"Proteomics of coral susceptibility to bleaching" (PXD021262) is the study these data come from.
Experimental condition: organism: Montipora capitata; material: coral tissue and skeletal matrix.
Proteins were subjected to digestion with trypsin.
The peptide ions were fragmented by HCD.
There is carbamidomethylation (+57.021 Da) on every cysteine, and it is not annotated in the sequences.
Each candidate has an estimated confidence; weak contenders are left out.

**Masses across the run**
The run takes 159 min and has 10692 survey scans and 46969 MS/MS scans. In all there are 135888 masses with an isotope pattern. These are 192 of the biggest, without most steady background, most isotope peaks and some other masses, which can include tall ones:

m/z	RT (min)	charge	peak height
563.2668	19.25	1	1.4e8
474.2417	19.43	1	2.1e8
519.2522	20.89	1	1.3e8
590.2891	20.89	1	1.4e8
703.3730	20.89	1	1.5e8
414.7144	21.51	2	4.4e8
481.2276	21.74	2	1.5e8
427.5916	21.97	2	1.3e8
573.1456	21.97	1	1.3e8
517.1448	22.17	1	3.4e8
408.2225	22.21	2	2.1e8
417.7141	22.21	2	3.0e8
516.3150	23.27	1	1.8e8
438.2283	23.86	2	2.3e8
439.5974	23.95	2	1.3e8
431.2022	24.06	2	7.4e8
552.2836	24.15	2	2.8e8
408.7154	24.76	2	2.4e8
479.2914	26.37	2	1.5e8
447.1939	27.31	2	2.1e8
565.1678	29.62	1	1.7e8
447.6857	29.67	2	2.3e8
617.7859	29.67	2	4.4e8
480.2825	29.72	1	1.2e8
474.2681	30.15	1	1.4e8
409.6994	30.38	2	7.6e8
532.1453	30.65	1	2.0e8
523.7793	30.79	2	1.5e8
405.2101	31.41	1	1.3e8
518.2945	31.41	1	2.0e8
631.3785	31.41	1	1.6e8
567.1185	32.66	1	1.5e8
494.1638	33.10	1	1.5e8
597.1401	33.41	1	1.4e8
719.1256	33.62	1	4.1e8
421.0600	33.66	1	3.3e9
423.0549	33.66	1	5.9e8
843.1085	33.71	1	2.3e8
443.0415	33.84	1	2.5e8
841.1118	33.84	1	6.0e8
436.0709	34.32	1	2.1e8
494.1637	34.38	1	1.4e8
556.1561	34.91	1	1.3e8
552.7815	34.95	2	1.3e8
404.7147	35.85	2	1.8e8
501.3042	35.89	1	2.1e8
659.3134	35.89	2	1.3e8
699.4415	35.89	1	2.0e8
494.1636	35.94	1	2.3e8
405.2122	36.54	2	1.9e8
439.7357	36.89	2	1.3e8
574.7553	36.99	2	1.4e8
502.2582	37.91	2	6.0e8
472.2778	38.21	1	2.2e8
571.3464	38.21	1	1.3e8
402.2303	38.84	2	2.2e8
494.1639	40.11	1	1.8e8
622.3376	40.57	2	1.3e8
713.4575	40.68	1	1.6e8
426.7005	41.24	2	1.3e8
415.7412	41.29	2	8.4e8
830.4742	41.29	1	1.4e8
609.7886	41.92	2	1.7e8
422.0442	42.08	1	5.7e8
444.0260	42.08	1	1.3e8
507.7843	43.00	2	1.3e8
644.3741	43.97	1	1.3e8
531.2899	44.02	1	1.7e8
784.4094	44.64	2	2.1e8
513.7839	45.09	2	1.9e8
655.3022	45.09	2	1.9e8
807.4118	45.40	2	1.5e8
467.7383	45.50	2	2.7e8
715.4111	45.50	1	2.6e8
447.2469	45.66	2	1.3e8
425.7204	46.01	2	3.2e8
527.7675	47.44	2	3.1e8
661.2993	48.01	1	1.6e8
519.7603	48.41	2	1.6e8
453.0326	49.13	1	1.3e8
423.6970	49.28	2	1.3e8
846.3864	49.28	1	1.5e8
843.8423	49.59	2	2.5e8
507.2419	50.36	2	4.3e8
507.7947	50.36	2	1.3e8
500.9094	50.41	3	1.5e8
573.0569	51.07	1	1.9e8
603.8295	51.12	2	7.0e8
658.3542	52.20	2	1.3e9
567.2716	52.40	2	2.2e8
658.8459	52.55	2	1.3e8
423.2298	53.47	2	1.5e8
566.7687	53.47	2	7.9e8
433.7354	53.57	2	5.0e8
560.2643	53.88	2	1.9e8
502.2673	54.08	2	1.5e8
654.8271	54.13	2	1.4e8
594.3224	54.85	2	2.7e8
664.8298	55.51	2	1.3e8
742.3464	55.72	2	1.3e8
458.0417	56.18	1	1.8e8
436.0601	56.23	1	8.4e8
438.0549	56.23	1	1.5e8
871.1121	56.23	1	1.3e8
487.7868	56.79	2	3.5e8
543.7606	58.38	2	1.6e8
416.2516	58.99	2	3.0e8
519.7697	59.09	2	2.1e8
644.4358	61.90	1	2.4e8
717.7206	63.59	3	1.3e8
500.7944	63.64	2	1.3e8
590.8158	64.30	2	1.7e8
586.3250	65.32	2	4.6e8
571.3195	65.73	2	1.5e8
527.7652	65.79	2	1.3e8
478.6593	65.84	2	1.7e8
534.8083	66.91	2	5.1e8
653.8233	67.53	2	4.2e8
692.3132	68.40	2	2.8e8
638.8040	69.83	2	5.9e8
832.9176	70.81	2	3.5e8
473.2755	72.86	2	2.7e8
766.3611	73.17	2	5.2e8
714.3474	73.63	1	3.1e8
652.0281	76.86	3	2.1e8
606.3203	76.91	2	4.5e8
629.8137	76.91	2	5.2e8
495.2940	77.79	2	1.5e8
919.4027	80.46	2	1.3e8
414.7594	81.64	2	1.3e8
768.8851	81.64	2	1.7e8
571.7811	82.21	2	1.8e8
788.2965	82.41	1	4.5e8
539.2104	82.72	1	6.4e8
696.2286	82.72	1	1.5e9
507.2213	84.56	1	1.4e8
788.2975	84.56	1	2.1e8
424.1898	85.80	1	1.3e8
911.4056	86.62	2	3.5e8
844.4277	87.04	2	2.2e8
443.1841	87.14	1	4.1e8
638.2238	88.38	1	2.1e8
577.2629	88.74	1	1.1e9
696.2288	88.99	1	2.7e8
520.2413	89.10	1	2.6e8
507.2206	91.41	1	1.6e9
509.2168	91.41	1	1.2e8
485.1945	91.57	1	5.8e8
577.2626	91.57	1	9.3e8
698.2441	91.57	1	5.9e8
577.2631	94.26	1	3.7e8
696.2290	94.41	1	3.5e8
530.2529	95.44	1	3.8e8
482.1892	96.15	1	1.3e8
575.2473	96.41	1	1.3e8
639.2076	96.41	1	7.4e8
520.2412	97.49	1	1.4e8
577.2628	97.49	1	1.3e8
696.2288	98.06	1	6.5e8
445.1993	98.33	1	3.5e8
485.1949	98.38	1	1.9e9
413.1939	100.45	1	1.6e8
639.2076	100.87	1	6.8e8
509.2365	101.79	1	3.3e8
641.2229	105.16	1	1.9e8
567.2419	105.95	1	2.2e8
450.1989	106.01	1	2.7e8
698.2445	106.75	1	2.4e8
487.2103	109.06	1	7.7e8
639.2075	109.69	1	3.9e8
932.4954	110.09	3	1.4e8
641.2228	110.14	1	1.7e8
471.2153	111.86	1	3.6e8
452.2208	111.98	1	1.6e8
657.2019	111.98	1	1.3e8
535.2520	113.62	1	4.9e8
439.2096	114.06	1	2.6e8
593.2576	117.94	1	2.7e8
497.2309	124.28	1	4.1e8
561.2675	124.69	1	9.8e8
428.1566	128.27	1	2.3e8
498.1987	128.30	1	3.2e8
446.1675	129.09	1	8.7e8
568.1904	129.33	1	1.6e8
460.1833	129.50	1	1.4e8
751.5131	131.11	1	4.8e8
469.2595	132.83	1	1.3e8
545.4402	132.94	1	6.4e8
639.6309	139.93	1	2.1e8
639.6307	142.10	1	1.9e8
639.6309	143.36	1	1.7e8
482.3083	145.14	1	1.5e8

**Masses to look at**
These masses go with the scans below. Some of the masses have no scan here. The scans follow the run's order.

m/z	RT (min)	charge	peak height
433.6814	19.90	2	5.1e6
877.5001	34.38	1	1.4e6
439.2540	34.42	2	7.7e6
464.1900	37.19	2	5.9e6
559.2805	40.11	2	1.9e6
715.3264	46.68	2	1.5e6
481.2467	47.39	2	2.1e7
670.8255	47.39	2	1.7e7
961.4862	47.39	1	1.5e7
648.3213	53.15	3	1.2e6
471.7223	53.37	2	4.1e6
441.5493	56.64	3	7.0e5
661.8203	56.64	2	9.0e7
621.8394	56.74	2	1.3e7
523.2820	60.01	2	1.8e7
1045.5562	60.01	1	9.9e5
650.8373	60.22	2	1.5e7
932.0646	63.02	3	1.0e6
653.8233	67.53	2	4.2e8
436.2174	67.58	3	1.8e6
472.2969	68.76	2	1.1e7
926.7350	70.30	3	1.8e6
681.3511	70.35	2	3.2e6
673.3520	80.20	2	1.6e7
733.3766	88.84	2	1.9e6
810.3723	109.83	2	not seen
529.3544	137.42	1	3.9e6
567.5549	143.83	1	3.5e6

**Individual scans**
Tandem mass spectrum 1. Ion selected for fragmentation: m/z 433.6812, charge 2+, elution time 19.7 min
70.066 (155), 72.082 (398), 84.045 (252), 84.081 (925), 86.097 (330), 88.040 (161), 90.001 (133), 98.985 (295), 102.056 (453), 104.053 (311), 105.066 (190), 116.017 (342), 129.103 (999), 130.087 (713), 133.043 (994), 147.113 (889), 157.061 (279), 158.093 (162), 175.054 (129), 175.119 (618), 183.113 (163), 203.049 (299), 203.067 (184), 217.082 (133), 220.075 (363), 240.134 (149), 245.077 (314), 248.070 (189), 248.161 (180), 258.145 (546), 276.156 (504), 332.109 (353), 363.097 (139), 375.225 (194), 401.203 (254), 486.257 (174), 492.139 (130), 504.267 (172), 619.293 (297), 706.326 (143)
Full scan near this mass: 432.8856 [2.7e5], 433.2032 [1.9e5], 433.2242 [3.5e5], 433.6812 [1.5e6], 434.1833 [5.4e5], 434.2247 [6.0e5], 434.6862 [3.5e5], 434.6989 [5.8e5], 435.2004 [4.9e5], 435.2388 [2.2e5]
Peaks accounted for: 72.082 imm V; 84.045 imm E-H2O; 84.081 imm K-NH3; 88.040 imm D; 102.056 imm E; 129.103 y1-H2O; 130.087 y1-NH3; 133.043 a1; 147.113 y1; 203.067 int(SD); 217.082 int(DE-CO); 220.075 a2; 245.077 int(DE); 248.070 b2; 258.145 y2-H2O; 276.156 y2; 332.109 int(SDE); 363.097 b3; 375.225 y3; 486.257 y4-H2O; 492.139 b4; 504.267 y4; 619.293 y5; 706.326 y6
Possible identities:
  CSDEVEK [99%]

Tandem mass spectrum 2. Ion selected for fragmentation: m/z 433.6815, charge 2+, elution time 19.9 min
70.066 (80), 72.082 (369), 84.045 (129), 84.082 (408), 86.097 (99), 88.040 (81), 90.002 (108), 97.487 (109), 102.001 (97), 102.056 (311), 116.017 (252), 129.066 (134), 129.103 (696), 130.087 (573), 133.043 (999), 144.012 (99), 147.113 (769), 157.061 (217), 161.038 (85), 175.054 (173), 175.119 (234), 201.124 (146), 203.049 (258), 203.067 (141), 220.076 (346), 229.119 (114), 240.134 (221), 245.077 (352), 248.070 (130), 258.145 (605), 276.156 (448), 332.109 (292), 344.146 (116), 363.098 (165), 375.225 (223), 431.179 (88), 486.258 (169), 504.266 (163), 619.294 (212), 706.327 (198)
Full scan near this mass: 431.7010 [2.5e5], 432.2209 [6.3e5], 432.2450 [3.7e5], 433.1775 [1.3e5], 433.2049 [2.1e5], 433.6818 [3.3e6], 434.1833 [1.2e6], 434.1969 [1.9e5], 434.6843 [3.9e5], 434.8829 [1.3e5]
The same precursor as scan 1 and at about the same time. Shared peaks include scan 1's b2, b3, y1, y2, y3, y4, y5 and y6.
Peaks accounted for: 72.082 imm V; 84.045 imm E-H2O; 84.082 imm K-NH3; 88.040 imm D; 102.056 imm E; 129.103 y1-H2O; 130.087 y1-NH3; 133.043 a1; 147.113 y1; 201.124 int(EV-CO); 203.067 int(SD); 220.076 a2; 229.119 int(EV); 245.077 int(DE); 248.070 b2; 258.145 y2-H2O; 276.156 y2; 332.109 int(SDE); 344.146 int(DEV); 363.098 b3; 375.225 y3; 431.179 int(SDEV); 486.258 y4-H2O; 504.266 y4; 619.294 y5; 706.327 y6
Possible identities:
  CSDEVEK [99%]

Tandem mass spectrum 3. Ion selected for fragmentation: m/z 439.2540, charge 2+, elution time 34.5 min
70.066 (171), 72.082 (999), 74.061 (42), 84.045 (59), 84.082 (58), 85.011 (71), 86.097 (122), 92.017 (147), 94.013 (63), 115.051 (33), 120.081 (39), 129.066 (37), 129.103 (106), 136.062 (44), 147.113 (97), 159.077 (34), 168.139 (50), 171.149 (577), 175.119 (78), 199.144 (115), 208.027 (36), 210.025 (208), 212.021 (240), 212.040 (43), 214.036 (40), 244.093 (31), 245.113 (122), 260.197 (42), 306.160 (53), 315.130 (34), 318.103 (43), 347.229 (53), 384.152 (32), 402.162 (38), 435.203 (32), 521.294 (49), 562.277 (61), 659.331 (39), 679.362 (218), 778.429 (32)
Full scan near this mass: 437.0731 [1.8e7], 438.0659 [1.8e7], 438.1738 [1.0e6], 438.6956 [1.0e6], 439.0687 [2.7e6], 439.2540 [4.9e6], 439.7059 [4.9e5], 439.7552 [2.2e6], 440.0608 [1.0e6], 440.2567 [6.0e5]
Peaks accounted for: 72.082 imm V; 84.082 imm K-NH3; 86.097 imm L/I; 129.103 y1-H2O; 147.113 y1; 159.077 int(SA); 171.149 a2; 199.144 b2; 260.197 y2; 347.229 y3; 521.294 y5; 679.362 y7; 778.429 y8
Possible identities:
  VVSASSSLK [99%]

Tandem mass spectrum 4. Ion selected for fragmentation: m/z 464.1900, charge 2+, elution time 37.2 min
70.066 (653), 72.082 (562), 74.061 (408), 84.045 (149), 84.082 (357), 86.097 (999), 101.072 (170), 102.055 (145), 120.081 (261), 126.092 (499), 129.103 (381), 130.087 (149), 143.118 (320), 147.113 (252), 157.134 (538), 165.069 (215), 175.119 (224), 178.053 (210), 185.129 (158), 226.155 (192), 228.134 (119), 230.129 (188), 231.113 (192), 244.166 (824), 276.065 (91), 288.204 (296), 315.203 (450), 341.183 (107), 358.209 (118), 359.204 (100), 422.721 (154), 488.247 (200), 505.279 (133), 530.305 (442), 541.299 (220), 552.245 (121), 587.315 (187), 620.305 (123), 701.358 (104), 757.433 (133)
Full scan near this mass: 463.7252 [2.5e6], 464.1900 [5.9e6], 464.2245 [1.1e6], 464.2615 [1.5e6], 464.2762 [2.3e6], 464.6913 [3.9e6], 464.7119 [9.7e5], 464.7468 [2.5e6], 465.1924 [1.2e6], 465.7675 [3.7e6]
Peaks accounted for: 70.066 imm P; 84.082 imm K-NH3; 120.081 imm F; 129.103 y1-H2O; 130.087 y1-NH3; 147.113 y1; 226.155 y2-H2O; 244.166 y2; 341.183 y3-NH3; 358.209 y3; 488.247 y4-NH3; 505.279 y4; 620.305 y5
Possible identities:
  M[Oxidation]CDFNPK [99%]

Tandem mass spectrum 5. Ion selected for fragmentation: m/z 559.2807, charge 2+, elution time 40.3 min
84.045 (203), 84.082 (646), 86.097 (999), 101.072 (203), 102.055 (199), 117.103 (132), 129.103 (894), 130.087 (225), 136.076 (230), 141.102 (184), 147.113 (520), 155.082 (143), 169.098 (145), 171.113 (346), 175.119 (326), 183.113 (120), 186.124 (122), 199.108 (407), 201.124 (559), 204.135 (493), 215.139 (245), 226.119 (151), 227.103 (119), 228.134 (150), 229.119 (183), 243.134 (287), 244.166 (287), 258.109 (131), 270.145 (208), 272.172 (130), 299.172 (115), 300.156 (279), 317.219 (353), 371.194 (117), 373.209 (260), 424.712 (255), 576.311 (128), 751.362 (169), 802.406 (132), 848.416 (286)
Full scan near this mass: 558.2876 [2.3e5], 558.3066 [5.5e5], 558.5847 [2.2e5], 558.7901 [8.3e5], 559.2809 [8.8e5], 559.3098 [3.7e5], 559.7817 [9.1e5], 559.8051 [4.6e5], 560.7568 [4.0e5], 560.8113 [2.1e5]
Peaks accounted for: 84.045 imm E-H2O; 84.082 imm K-NH3; 102.055 imm E; 129.103 y1-H2O; 130.087 y1-NH3; 136.076 imm Y; 147.113 y1; 171.113 a2; 199.108 b2; 226.119 int(APG); 270.145 b3; 373.209 y3; 424.712 y8(2+); 751.362 y7; 848.416 y8
Possible identities:
  TPAPGAYSPEK [99%]

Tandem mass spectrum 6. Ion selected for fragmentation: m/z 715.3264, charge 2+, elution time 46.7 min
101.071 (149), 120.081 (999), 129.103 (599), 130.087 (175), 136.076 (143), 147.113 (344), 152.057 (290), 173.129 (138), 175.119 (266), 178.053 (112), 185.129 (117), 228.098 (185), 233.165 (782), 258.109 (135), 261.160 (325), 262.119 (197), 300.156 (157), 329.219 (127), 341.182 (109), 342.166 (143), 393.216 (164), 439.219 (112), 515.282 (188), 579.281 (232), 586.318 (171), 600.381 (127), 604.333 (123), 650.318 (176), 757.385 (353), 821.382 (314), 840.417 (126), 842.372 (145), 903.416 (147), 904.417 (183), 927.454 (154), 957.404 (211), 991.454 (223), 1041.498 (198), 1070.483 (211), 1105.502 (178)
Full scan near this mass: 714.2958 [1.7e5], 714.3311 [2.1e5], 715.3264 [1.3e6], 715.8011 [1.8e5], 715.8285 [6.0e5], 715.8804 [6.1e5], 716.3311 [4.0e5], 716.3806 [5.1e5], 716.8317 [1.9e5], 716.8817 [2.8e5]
Peaks accounted for: 120.081 imm F; 129.103 y1-H2O; 130.087 y1-NH3; 147.113 y1; 233.165 a2; 258.109 int(AGE); 261.160 b2; 329.219 y3-CH4SO; 393.216 y3; 515.282 y5-CH4SO; 579.281 y5; 586.318 y6-CH4SO; 650.318 y6; 757.385 y8-CH4SO; 821.382 y8; 904.417 y9-CH4SO; 991.454 y10-CH4SO; 1105.502 y11-CH4SO
Possible identities:
  LFNSM[Oxidation]GNAGEM[Oxidation]VK [99%]

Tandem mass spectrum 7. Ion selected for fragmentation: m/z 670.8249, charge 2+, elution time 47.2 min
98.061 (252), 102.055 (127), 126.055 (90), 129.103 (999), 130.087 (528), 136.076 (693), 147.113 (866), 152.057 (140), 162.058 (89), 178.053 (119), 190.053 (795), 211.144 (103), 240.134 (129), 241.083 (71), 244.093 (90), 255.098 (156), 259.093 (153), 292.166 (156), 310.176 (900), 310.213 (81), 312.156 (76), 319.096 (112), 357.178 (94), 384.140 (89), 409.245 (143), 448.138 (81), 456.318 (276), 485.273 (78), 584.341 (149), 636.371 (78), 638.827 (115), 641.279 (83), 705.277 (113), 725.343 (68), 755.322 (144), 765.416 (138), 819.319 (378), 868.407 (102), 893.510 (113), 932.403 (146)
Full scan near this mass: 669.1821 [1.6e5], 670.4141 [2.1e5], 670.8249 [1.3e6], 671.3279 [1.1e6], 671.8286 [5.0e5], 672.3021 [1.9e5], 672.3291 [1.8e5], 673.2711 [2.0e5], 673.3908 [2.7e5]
Peaks accounted for: 102.055 imm E; 129.103 y1-H2O; 130.087 y1-NH3; 136.076 imm Y; 147.113 y1; 240.134 b2-NH3; 292.166 y2-H2O; 310.176 y2; 357.178 int(QLN[Deamidated]); 485.273 b4
Possible identities:
  KQLN[Deamidated]EDSSGAYK [40%]
  KQ[Deamidated]LNEDSSGAYK [30%]

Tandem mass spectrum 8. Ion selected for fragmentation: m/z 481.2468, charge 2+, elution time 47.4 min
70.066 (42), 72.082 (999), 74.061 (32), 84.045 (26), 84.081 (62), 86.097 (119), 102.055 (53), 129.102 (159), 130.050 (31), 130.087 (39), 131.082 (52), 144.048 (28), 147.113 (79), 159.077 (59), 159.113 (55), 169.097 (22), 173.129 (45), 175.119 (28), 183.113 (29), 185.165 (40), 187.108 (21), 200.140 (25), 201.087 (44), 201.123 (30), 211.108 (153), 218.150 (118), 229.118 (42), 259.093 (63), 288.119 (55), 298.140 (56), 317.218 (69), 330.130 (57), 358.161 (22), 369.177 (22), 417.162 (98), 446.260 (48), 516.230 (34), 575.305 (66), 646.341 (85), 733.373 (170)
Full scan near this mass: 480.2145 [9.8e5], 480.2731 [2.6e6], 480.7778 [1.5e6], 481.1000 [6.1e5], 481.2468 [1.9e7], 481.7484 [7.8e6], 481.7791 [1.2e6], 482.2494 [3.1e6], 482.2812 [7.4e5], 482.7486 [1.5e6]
Peaks accounted for: 72.082 imm V; 84.045 imm E-H2O; 84.081 imm K-NH3; 102.055 a1; 129.102 y1-H2O; 130.050 b1; 130.087 y1-NH3; 131.082 int(SA-CO); 147.113 y1; 159.077 int(SA); 159.113 int(VS-CO); 169.097 int(VS-H2O); 187.108 int(VS); 200.140 y2-H2O; 201.087 int(AE); 201.123 a2; 211.108 b2-H2O; 218.150 y2; 229.118 b2; 259.093 int(EE); 288.119 int(SAE); 298.140 b3-H2O; 317.218 y3; 330.130 int(AEE); 358.161 int(EEV); 369.177 b4-H2O; 417.162 int(SAEE); 446.260 y4; 516.230 b5; 575.305 y5; 646.341 y6; 733.373 y7
Possible identities:
  [Acetyl]-SVSAEEVAK [99%]

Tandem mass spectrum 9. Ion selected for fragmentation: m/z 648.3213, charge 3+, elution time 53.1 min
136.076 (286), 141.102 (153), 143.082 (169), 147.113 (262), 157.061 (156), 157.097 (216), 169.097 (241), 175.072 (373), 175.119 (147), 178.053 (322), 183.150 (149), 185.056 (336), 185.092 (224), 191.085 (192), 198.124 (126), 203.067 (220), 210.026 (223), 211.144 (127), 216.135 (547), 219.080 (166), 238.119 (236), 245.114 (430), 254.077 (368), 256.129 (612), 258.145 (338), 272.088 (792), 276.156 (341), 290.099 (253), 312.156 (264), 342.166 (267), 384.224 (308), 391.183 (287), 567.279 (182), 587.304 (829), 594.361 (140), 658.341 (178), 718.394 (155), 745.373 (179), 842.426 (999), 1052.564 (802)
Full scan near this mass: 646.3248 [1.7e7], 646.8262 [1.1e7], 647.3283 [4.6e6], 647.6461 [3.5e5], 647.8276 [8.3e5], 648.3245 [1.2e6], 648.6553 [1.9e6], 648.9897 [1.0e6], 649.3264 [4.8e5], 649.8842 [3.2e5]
Peaks accounted for: 141.102 int(PA-CO); 147.113 y1; 157.097 int(SP-CO); 169.097 int(PA); 175.072 a2; 183.150 int(PL-CO); 185.056 b2-H2O; 185.092 int(SP); 191.085 int(SM-CO); 198.124 int(SK-H2O); 203.067 b2; 211.144 int(PL); 216.135 int(SK); 219.080 int(SM); 238.119 int(SPA-H2O); 256.129 int(SPA); 258.145 y2-H2O; 272.088 b3-H2O; 276.156 y2; 290.099 b3; 312.156 int(PVD); 384.224 int(PASK); 391.183 y3; 567.279 int(PSAPVD); 587.304 y5; 594.361 int(PASKPL); 658.341 y6; 718.394 y14(2+); 745.373 y7; 842.426 y8; 1052.564 y10
Possible identities:
  DSSMSPASKPLPSAPVDEK [99%]

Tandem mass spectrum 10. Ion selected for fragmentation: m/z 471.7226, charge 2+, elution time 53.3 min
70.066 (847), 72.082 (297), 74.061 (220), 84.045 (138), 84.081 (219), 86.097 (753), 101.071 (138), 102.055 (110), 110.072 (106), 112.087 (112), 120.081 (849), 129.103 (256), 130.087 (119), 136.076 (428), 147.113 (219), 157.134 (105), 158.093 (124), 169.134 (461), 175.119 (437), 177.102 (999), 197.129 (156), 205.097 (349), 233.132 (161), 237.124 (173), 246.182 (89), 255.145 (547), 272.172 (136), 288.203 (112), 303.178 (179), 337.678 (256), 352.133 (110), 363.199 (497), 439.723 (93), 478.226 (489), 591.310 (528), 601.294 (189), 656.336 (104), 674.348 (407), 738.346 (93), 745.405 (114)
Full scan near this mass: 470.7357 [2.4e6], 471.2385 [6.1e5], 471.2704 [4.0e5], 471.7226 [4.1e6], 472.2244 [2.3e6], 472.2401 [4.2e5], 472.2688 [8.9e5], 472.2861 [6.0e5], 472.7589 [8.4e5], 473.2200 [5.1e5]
Peaks accounted for: 74.061 imm T; 86.097 imm L/I; 112.087 imm R-NH3; 120.081 imm F; 158.093 y1-NH3; 175.119 y1; 177.102 a2; 205.097 b2; 352.133 b3; 363.199 y3; 439.723 prec-CH4SO(2+); 478.226 y4; 591.310 y5; 674.348 y6-CH4SO; 738.346 y6
Possible identities:
  GFM[Oxidation]IDTSR [99%]

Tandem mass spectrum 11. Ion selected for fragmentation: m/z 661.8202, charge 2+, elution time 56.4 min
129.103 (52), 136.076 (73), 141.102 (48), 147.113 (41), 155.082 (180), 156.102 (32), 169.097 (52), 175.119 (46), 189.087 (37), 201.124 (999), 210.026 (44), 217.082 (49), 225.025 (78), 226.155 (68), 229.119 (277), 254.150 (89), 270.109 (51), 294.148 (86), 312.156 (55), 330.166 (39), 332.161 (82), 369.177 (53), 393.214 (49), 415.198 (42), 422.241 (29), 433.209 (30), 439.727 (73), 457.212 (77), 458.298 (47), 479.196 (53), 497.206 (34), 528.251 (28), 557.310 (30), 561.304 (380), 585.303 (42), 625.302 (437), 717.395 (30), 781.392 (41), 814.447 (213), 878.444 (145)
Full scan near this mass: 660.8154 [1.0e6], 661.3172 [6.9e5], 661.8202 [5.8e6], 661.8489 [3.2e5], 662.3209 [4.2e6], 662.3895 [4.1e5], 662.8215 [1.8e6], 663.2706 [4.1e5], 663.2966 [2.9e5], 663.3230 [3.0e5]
Peaks accounted for: 129.103 y1-H2O; 136.076 imm Y; 141.102 int(PA-CO); 147.113 y1; 155.082 int(PG); 169.097 int(PA); 189.087 int(TD-CO); 201.124 a2; 217.082 int(TD); 229.119 b2; 254.150 int(PGV); 270.109 int(DPG); 294.148 y2; 312.156 b3-H2O; 330.166 b3; 332.161 int(PAY); 369.177 int(DPGV); 393.214 y3-CH4SO; 422.241 int(PGVPA); 439.727 y8(2+); 457.212 y3; 479.196 int(PAYM[Oxidation]); 528.251 y4; 561.304 y5-CH4SO; 585.303 int(PGVPAY); 625.302 y5; 717.395 y7-CH4SO; 781.392 y7; 814.447 y8-CH4SO; 878.444 y8
Possible identities:
  DITDPGVPAYM[Oxidation]K [99%]

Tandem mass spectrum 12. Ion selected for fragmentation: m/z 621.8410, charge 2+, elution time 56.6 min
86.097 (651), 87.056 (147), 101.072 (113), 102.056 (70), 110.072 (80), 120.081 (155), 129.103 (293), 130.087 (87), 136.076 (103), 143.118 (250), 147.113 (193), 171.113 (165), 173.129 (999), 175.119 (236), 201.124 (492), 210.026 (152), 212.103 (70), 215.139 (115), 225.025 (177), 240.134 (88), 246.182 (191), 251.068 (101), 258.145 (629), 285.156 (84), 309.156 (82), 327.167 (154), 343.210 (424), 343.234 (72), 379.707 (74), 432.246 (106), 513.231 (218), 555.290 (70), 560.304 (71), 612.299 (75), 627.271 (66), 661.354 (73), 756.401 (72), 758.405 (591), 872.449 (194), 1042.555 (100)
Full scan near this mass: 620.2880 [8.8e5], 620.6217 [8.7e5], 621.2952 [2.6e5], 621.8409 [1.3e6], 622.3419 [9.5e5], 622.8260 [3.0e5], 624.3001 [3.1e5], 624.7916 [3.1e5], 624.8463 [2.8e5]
Peaks accounted for: 86.097 imm L/I; 87.056 imm N; 101.072 imm Q; 129.103 y1-H2O; 130.087 y1-NH3; 143.118 int(LG-CO); 147.113 y1; 171.113 int(LG); 173.129 a2; 201.124 b2; 212.103 int(NP); 240.134 b3-H2O; 246.182 y2; 258.145 b3; 285.156 int(GLN); 309.156 int(PTQ-H2O); 327.167 int(PTQ); 379.707 y7(2+); 432.246 y4; 513.231 int(PTQAD); 560.304 y5; 612.299 int(PTQADV); 661.354 y6; 758.405 y7; 872.449 y8; 1042.555 y10
Possible identities:
  SLGLNPTQADVK [99%]

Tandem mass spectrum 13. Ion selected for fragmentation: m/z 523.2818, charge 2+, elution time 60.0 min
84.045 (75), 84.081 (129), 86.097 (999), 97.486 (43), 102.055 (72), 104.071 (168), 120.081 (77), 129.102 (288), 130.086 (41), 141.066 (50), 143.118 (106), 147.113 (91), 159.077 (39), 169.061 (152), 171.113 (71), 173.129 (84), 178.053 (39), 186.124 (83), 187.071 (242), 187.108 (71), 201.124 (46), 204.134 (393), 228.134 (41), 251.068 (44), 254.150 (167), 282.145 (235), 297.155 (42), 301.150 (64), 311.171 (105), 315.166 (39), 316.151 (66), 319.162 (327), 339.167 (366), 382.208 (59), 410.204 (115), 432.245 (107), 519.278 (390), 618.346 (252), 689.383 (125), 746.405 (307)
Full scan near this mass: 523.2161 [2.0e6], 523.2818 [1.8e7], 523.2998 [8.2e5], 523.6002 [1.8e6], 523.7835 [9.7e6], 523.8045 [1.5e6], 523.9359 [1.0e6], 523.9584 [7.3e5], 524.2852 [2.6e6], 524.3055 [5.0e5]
Peaks accounted for: 84.045 imm E-H2O; 84.081 imm K-NH3; 86.097 imm L/I; 102.055 a1; 129.102 y1-H2O; 130.086 y1-NH3; 143.118 int(GL-CO); 147.113 y1; 159.077 a2; 169.061 b2-H2O; 171.113 int(GL); 173.129 int(SL-CO); 186.124 y2-H2O; 187.071 b2; 187.108 y2-NH3; 201.124 int(SL); 204.134 y2; 228.134 int(GLG); 282.145 b3-H2O; 301.150 y3-H2O; 315.166 int(GAVS); 316.151 int(SLD); 319.162 y3; 339.167 b4-H2O; 410.204 b5-H2O; 432.245 y4; 519.278 y5; 618.346 y6; 689.383 y7; 746.405 y8
Possible identities:
  EGLGAVSLDGK [99%]

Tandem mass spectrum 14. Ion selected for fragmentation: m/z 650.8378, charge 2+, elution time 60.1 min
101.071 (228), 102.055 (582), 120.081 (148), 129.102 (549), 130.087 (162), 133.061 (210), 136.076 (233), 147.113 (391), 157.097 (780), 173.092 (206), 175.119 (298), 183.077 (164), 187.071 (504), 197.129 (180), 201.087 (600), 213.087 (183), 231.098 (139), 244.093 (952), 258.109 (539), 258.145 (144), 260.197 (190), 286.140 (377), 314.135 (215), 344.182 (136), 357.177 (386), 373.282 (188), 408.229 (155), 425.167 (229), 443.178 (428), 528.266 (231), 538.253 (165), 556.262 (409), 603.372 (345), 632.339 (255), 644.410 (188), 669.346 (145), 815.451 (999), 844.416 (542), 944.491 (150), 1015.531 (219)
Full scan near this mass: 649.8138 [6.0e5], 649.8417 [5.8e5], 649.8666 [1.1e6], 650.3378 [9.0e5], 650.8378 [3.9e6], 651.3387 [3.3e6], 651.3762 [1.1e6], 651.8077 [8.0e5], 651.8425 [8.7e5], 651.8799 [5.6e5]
Peaks accounted for: 102.055 imm E; 129.102 a2; 130.087 y1-NH3; 147.113 y1; 157.097 b2; 258.109 int(GEA); 258.145 a3; 260.197 y2; 286.140 b3; 314.135 int(PDT); 344.182 int(TEL); 357.177 b4; 373.282 y3; 408.229 y7(2+); 443.178 int(EPDT); 556.262 int(PDTEL); 603.372 y5; 669.346 int(PDTELL); 815.451 y7; 944.491 y8; 1015.531 y9
Possible identities:
  VGEAEPDTELLK [99%]

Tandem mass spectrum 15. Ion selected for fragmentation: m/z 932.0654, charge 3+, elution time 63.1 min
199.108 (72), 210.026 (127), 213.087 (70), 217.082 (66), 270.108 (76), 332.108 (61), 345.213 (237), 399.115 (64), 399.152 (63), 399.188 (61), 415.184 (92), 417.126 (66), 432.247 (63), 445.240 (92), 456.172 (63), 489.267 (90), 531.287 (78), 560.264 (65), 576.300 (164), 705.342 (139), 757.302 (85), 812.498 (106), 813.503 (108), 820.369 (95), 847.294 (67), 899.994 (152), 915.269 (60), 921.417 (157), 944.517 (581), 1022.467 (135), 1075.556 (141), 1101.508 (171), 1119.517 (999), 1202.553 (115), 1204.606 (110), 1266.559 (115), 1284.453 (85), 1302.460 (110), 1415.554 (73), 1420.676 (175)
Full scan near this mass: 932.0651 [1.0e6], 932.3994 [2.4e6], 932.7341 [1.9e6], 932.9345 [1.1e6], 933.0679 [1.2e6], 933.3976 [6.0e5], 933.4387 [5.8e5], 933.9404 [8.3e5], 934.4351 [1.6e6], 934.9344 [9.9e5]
Peaks accounted for: 199.108 int(PT); 213.087 int(PD); 217.082 int(TD); 270.108 int(DGP); 345.213 y3; 399.152 int(EDGP); 415.184 int(DGEL); 417.126 int(DGDE); 432.247 y4; 560.264 y11(2+); 705.342 y7; 820.369 y8; 847.294 b8; 921.417 y9; 1022.467 y10; 1101.508 y11-H2O; 1119.517 y11; 1202.553 y12-CH4SO; 1266.559 y12; 1284.453 b13-H2O; 1302.460 b13; 1415.554 b14
Possible identities:
  SIDDGDEDGPDGELLM[Oxidation]PTTDGSESPTK [90%]

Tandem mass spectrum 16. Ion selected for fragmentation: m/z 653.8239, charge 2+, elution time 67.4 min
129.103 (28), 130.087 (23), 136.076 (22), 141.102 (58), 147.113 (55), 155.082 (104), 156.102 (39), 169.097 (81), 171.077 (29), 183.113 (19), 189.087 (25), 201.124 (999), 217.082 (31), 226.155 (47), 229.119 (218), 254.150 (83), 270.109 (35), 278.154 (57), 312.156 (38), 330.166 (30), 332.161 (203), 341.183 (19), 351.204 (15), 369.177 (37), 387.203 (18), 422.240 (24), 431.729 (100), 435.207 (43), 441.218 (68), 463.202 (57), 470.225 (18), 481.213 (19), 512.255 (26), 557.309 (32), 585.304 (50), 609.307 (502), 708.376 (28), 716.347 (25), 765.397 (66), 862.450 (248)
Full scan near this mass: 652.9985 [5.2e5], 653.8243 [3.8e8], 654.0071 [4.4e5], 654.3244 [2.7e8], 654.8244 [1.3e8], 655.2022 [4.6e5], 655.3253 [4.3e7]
Against scan 11, this peptide measures about 15.99 Da lighter. Recurring here: that scan's b2, b3 and y1. Moved by the same mass: scan 11's y2 to 278.154, y3 to 441.218, y4 to 512.255, y5 to 609.307, y7 to 765.397.
Peaks accounted for: 129.103 y1-H2O; 130.087 y1-NH3; 136.076 imm Y; 141.102 int(PA-CO); 147.113 y1; 155.082 int(PG); 169.097 int(PA); 189.087 int(TD-CO); 201.124 a2; 217.082 int(TD); 229.119 b2; 254.150 int(PGV); 270.109 int(DPG); 278.154 y2; 312.156 b3-H2O; 330.166 b3; 332.161 int(PAY); 351.204 int(PGVP); 369.177 int(DPGV); 422.240 int(PGVPA); 431.729 y8(2+); 441.218 y3; 463.202 int(PAYM); 512.255 y4; 585.304 int(PGVPAY); 609.307 y5; 708.376 y6; 765.397 y7; 862.450 y8
Possible identities:
  DITDPGVPAYMK [99%]

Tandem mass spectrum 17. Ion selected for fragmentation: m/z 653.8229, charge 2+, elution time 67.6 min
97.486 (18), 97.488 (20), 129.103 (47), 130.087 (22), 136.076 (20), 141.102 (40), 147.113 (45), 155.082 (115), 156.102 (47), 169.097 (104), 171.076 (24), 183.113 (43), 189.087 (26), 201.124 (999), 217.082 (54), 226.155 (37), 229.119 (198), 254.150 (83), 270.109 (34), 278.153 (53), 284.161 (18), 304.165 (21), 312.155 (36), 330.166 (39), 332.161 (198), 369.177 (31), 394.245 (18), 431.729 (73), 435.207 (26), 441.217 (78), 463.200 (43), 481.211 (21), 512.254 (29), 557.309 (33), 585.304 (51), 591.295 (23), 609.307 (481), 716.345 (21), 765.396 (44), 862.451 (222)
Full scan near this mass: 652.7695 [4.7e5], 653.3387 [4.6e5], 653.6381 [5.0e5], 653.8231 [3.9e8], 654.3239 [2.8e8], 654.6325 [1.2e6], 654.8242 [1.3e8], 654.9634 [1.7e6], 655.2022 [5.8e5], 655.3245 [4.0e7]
Same precursor as scan 16 and at about the same time. The peaks in common include scan 16's y1, y2, y3, y4, y5, y7, y8 and y8(2+).
Peaks accounted for: 129.103 y1-H2O; 130.087 y1-NH3; 136.076 imm Y; 141.102 int(PA-CO); 147.113 y1; 155.082 int(PG); 169.097 int(PA); 189.087 int(TD-CO); 201.124 a2; 217.082 int(TD); 229.119 b2; 254.150 int(PGV); 270.109 int(DPG); 278.153 y2; 312.155 b3-H2O; 330.166 b3; 332.161 int(PAY); 369.177 int(DPGV); 431.729 y8(2+); 441.217 y3; 463.200 int(PAYM); 512.254 y4; 585.304 int(PGVPAY); 609.307 y5; 765.396 y7; 862.451 y8
Possible identities:
  DITDPGVPAYMK [99%]

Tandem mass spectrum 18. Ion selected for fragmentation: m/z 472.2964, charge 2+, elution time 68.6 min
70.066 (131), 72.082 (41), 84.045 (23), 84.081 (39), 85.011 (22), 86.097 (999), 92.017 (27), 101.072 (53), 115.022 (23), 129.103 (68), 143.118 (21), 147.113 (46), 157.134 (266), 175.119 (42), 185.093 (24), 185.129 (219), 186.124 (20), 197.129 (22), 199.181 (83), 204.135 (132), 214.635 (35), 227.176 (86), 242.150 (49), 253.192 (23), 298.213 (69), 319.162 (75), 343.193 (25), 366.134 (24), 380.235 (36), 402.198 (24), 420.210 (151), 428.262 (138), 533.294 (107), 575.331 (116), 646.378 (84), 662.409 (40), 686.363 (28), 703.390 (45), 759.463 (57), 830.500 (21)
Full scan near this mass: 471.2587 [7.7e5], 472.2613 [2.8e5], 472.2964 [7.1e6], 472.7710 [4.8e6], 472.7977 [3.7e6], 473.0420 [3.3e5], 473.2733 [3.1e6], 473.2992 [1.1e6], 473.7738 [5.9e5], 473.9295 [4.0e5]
Peaks accounted for: 84.081 imm K-NH3; 86.097 imm L/I; 129.103 y1-H2O; 147.113 y1; 157.134 a2; 185.129 b2; 186.124 y2-H2O; 199.181 int(IL-CO); 204.135 y2; 227.176 int(IL); 298.213 b3; 319.162 y3; 380.235 y7(2+); 402.198 y4-H2O; 420.210 y4; 533.294 y5; 646.378 y6; 759.463 y7; 830.500 y8
Possible identities:
  IAILITDGK [50%]
  IAIIITDGK [50%]

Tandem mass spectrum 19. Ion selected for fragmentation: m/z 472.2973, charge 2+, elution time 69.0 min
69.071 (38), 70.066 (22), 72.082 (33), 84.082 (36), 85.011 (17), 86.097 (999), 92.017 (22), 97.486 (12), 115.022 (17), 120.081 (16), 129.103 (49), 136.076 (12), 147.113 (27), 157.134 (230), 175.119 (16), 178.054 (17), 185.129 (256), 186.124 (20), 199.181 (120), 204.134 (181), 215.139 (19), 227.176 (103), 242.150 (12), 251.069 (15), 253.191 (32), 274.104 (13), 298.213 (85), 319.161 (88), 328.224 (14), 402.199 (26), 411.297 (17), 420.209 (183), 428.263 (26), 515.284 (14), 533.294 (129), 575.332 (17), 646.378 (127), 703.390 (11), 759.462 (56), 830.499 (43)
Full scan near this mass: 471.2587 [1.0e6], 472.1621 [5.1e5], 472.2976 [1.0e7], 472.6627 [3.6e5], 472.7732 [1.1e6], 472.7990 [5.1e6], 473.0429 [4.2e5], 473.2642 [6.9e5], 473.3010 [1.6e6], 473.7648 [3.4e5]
Peaks accounted for: 84.082 imm K-NH3; 86.097 imm L/I; 129.103 y1-H2O; 147.113 y1; 157.134 a2; 185.129 b2; 186.124 y2-H2O; 199.181 int(IL-CO); 204.134 y2; 215.139 int(IT); 227.176 int(IL); 274.104 int(TDG); 298.213 b3; 319.161 y3; 328.224 int(LIT); 402.199 y4-H2O; 411.297 b4; 420.209 y4; 515.284 y5-H2O; 533.294 y5; 646.378 y6; 759.462 y7; 830.499 y8
Possible identities:
  IAILITDGK [50%]
  IAIIITDGK [50%]

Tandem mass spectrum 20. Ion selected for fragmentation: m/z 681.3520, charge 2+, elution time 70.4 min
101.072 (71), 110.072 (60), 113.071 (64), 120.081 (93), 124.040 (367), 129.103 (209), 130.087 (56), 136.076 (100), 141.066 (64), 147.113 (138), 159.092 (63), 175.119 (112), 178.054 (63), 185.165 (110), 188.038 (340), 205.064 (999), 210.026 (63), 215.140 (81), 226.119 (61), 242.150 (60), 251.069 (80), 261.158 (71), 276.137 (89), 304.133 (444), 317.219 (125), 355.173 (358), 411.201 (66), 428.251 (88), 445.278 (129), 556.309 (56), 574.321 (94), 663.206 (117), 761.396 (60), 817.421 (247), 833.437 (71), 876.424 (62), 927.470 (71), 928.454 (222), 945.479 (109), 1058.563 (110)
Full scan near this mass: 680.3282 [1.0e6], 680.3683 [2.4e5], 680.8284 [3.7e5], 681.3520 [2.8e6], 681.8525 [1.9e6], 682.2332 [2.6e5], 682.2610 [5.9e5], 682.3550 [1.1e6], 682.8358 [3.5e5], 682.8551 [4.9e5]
Peaks accounted for: none made
Possible identities: not identified

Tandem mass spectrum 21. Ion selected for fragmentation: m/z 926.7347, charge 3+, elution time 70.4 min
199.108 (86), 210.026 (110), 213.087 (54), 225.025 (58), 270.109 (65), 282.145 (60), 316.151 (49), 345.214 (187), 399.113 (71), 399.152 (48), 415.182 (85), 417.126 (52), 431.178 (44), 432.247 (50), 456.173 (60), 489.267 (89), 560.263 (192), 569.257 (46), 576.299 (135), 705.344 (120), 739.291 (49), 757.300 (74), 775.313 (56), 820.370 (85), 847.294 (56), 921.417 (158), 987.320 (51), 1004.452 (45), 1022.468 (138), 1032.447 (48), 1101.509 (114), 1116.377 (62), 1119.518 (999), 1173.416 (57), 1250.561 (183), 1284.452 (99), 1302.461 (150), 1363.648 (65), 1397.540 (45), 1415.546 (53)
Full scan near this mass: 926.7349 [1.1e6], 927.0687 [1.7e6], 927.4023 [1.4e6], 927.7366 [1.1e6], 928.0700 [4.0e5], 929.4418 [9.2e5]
Relative to scan 15, the neutral mass is about 15.99 Da lighter. The peaks in common include scan 15's y3, y4, y7, y8, y9, y10, y11 and y11(2+). Shifted by that mass: that scan's y12 to 1250.561.
Peaks accounted for: 199.108 int(PT); 213.087 int(PD); 270.109 int(DGP); 316.151 b3; 345.214 y3; 399.152 int(EDGP); 415.182 int(DGEL); 417.126 int(DGDE); 431.178 b4; 432.247 y4; 560.263 y11(2+); 705.344 y7; 820.370 y8; 847.294 b8; 921.417 y9; 1004.452 y10-H2O; 1022.468 y10; 1101.509 y11-H2O; 1119.518 y11; 1173.416 b12; 1250.561 y12; 1284.452 b13-H2O; 1302.461 b13; 1363.648 y13; 1397.540 b14-H2O; 1415.546 b14
Possible identities:
  SIDDGDEDGPDGELLMPTTDGSESPTK [99%]

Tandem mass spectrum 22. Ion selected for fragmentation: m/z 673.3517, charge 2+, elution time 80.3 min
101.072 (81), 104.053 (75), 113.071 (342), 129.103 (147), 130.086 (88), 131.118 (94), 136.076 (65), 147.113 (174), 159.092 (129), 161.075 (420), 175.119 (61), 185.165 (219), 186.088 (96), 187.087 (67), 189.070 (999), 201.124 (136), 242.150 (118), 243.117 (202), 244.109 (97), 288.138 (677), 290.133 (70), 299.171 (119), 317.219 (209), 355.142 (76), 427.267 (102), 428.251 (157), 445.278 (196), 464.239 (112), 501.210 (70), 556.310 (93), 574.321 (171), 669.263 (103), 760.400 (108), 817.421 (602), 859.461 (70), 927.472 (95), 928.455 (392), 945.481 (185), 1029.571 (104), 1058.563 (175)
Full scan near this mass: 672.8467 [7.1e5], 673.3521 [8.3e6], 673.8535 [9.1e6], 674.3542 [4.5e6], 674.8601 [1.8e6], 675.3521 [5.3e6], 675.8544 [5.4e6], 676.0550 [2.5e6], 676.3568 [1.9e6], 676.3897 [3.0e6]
Peaks accounted for: none made
Possible identities: no reliable match

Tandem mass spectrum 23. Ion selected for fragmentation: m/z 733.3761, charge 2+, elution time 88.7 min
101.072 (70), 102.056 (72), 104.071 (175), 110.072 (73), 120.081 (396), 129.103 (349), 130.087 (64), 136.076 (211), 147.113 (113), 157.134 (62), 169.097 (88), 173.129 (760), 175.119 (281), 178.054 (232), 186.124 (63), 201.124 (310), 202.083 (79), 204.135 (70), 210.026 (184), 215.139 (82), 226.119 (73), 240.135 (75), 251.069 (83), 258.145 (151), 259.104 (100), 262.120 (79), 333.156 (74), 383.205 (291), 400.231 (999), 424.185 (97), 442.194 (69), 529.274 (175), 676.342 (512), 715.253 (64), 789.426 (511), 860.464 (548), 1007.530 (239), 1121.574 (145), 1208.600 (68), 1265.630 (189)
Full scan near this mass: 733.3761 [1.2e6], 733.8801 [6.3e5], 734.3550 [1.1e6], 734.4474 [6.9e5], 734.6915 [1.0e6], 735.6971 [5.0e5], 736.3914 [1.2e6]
Peaks accounted for: 102.056 imm E; 120.081 imm F; 173.129 a2; 175.119 y1; 201.124 b2; 202.083 int(SN); 226.119 int(PGA); 240.135 b3-H2O; 258.145 b3; 259.104 int(GSN); 262.120 int(NF); 333.156 int(NFA); 383.205 y4-NH3; 400.231 y4; 442.194 b5-NH3; 529.274 y5; 676.342 y6; 789.426 y7; 860.464 y8; 1007.530 y9; 1121.574 y10; 1208.600 y11; 1265.630 y12
Possible identities:
  SLGSNFAIFEPGAR [99%]

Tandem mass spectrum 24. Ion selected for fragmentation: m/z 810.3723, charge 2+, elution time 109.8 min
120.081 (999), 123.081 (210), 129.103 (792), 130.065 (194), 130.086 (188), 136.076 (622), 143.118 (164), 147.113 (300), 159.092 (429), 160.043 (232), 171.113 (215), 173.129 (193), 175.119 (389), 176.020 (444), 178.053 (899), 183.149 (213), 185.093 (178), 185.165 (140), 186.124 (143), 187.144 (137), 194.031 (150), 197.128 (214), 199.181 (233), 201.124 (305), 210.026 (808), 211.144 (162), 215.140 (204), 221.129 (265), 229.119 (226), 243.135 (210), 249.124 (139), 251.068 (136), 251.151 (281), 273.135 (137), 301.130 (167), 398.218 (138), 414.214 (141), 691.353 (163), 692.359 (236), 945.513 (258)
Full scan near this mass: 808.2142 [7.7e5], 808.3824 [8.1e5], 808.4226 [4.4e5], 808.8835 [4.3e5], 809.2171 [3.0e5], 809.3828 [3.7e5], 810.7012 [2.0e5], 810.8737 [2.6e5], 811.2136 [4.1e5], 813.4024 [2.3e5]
Peaks accounted for: none made
Possible identities: unassigned

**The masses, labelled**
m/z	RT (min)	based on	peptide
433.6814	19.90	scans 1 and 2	CSDEVEK
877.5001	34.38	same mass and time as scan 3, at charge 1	VVSASSSLK
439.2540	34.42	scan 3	VVSASSSLK
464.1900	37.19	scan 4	M[Oxidation]CDFNPK
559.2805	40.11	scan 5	TPAPGAYSPEK
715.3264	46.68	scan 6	LFNSM[Oxidation]GNAGEM[Oxidation]VK
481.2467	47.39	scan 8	[Acetyl]-SVSAEEVAK
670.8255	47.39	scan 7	KQLN[Deamidated]EDSSGAYK (only a guess)
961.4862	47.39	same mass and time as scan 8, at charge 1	[Acetyl]-SVSAEEVAK
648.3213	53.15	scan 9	DSSMSPASKPLPSAPVDEK
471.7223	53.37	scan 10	GFM[Oxidation]IDTSR
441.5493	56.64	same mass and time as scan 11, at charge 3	DITDPGVPAYM[Oxidation]K
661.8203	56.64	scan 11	DITDPGVPAYM[Oxidation]K
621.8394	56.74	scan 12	SLGLNPTQADVK
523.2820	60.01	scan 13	EGLGAVSLDGK
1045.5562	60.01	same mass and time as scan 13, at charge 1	EGLGAVSLDGK
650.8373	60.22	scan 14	VGEAEPDTELLK
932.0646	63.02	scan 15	SIDDGDEDGPDGELLM[Oxidation]PTTDGSESPTK
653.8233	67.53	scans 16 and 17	DITDPGVPAYMK
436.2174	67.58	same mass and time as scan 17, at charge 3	DITDPGVPAYMK
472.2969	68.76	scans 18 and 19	IAILITDGK (I or L uncertain)
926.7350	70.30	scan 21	SIDDGDEDGPDGELLMPTTDGSESPTK
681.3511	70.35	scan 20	no label
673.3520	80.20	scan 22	no label
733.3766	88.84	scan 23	SLGSNFAIFEPGAR
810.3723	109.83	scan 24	no label
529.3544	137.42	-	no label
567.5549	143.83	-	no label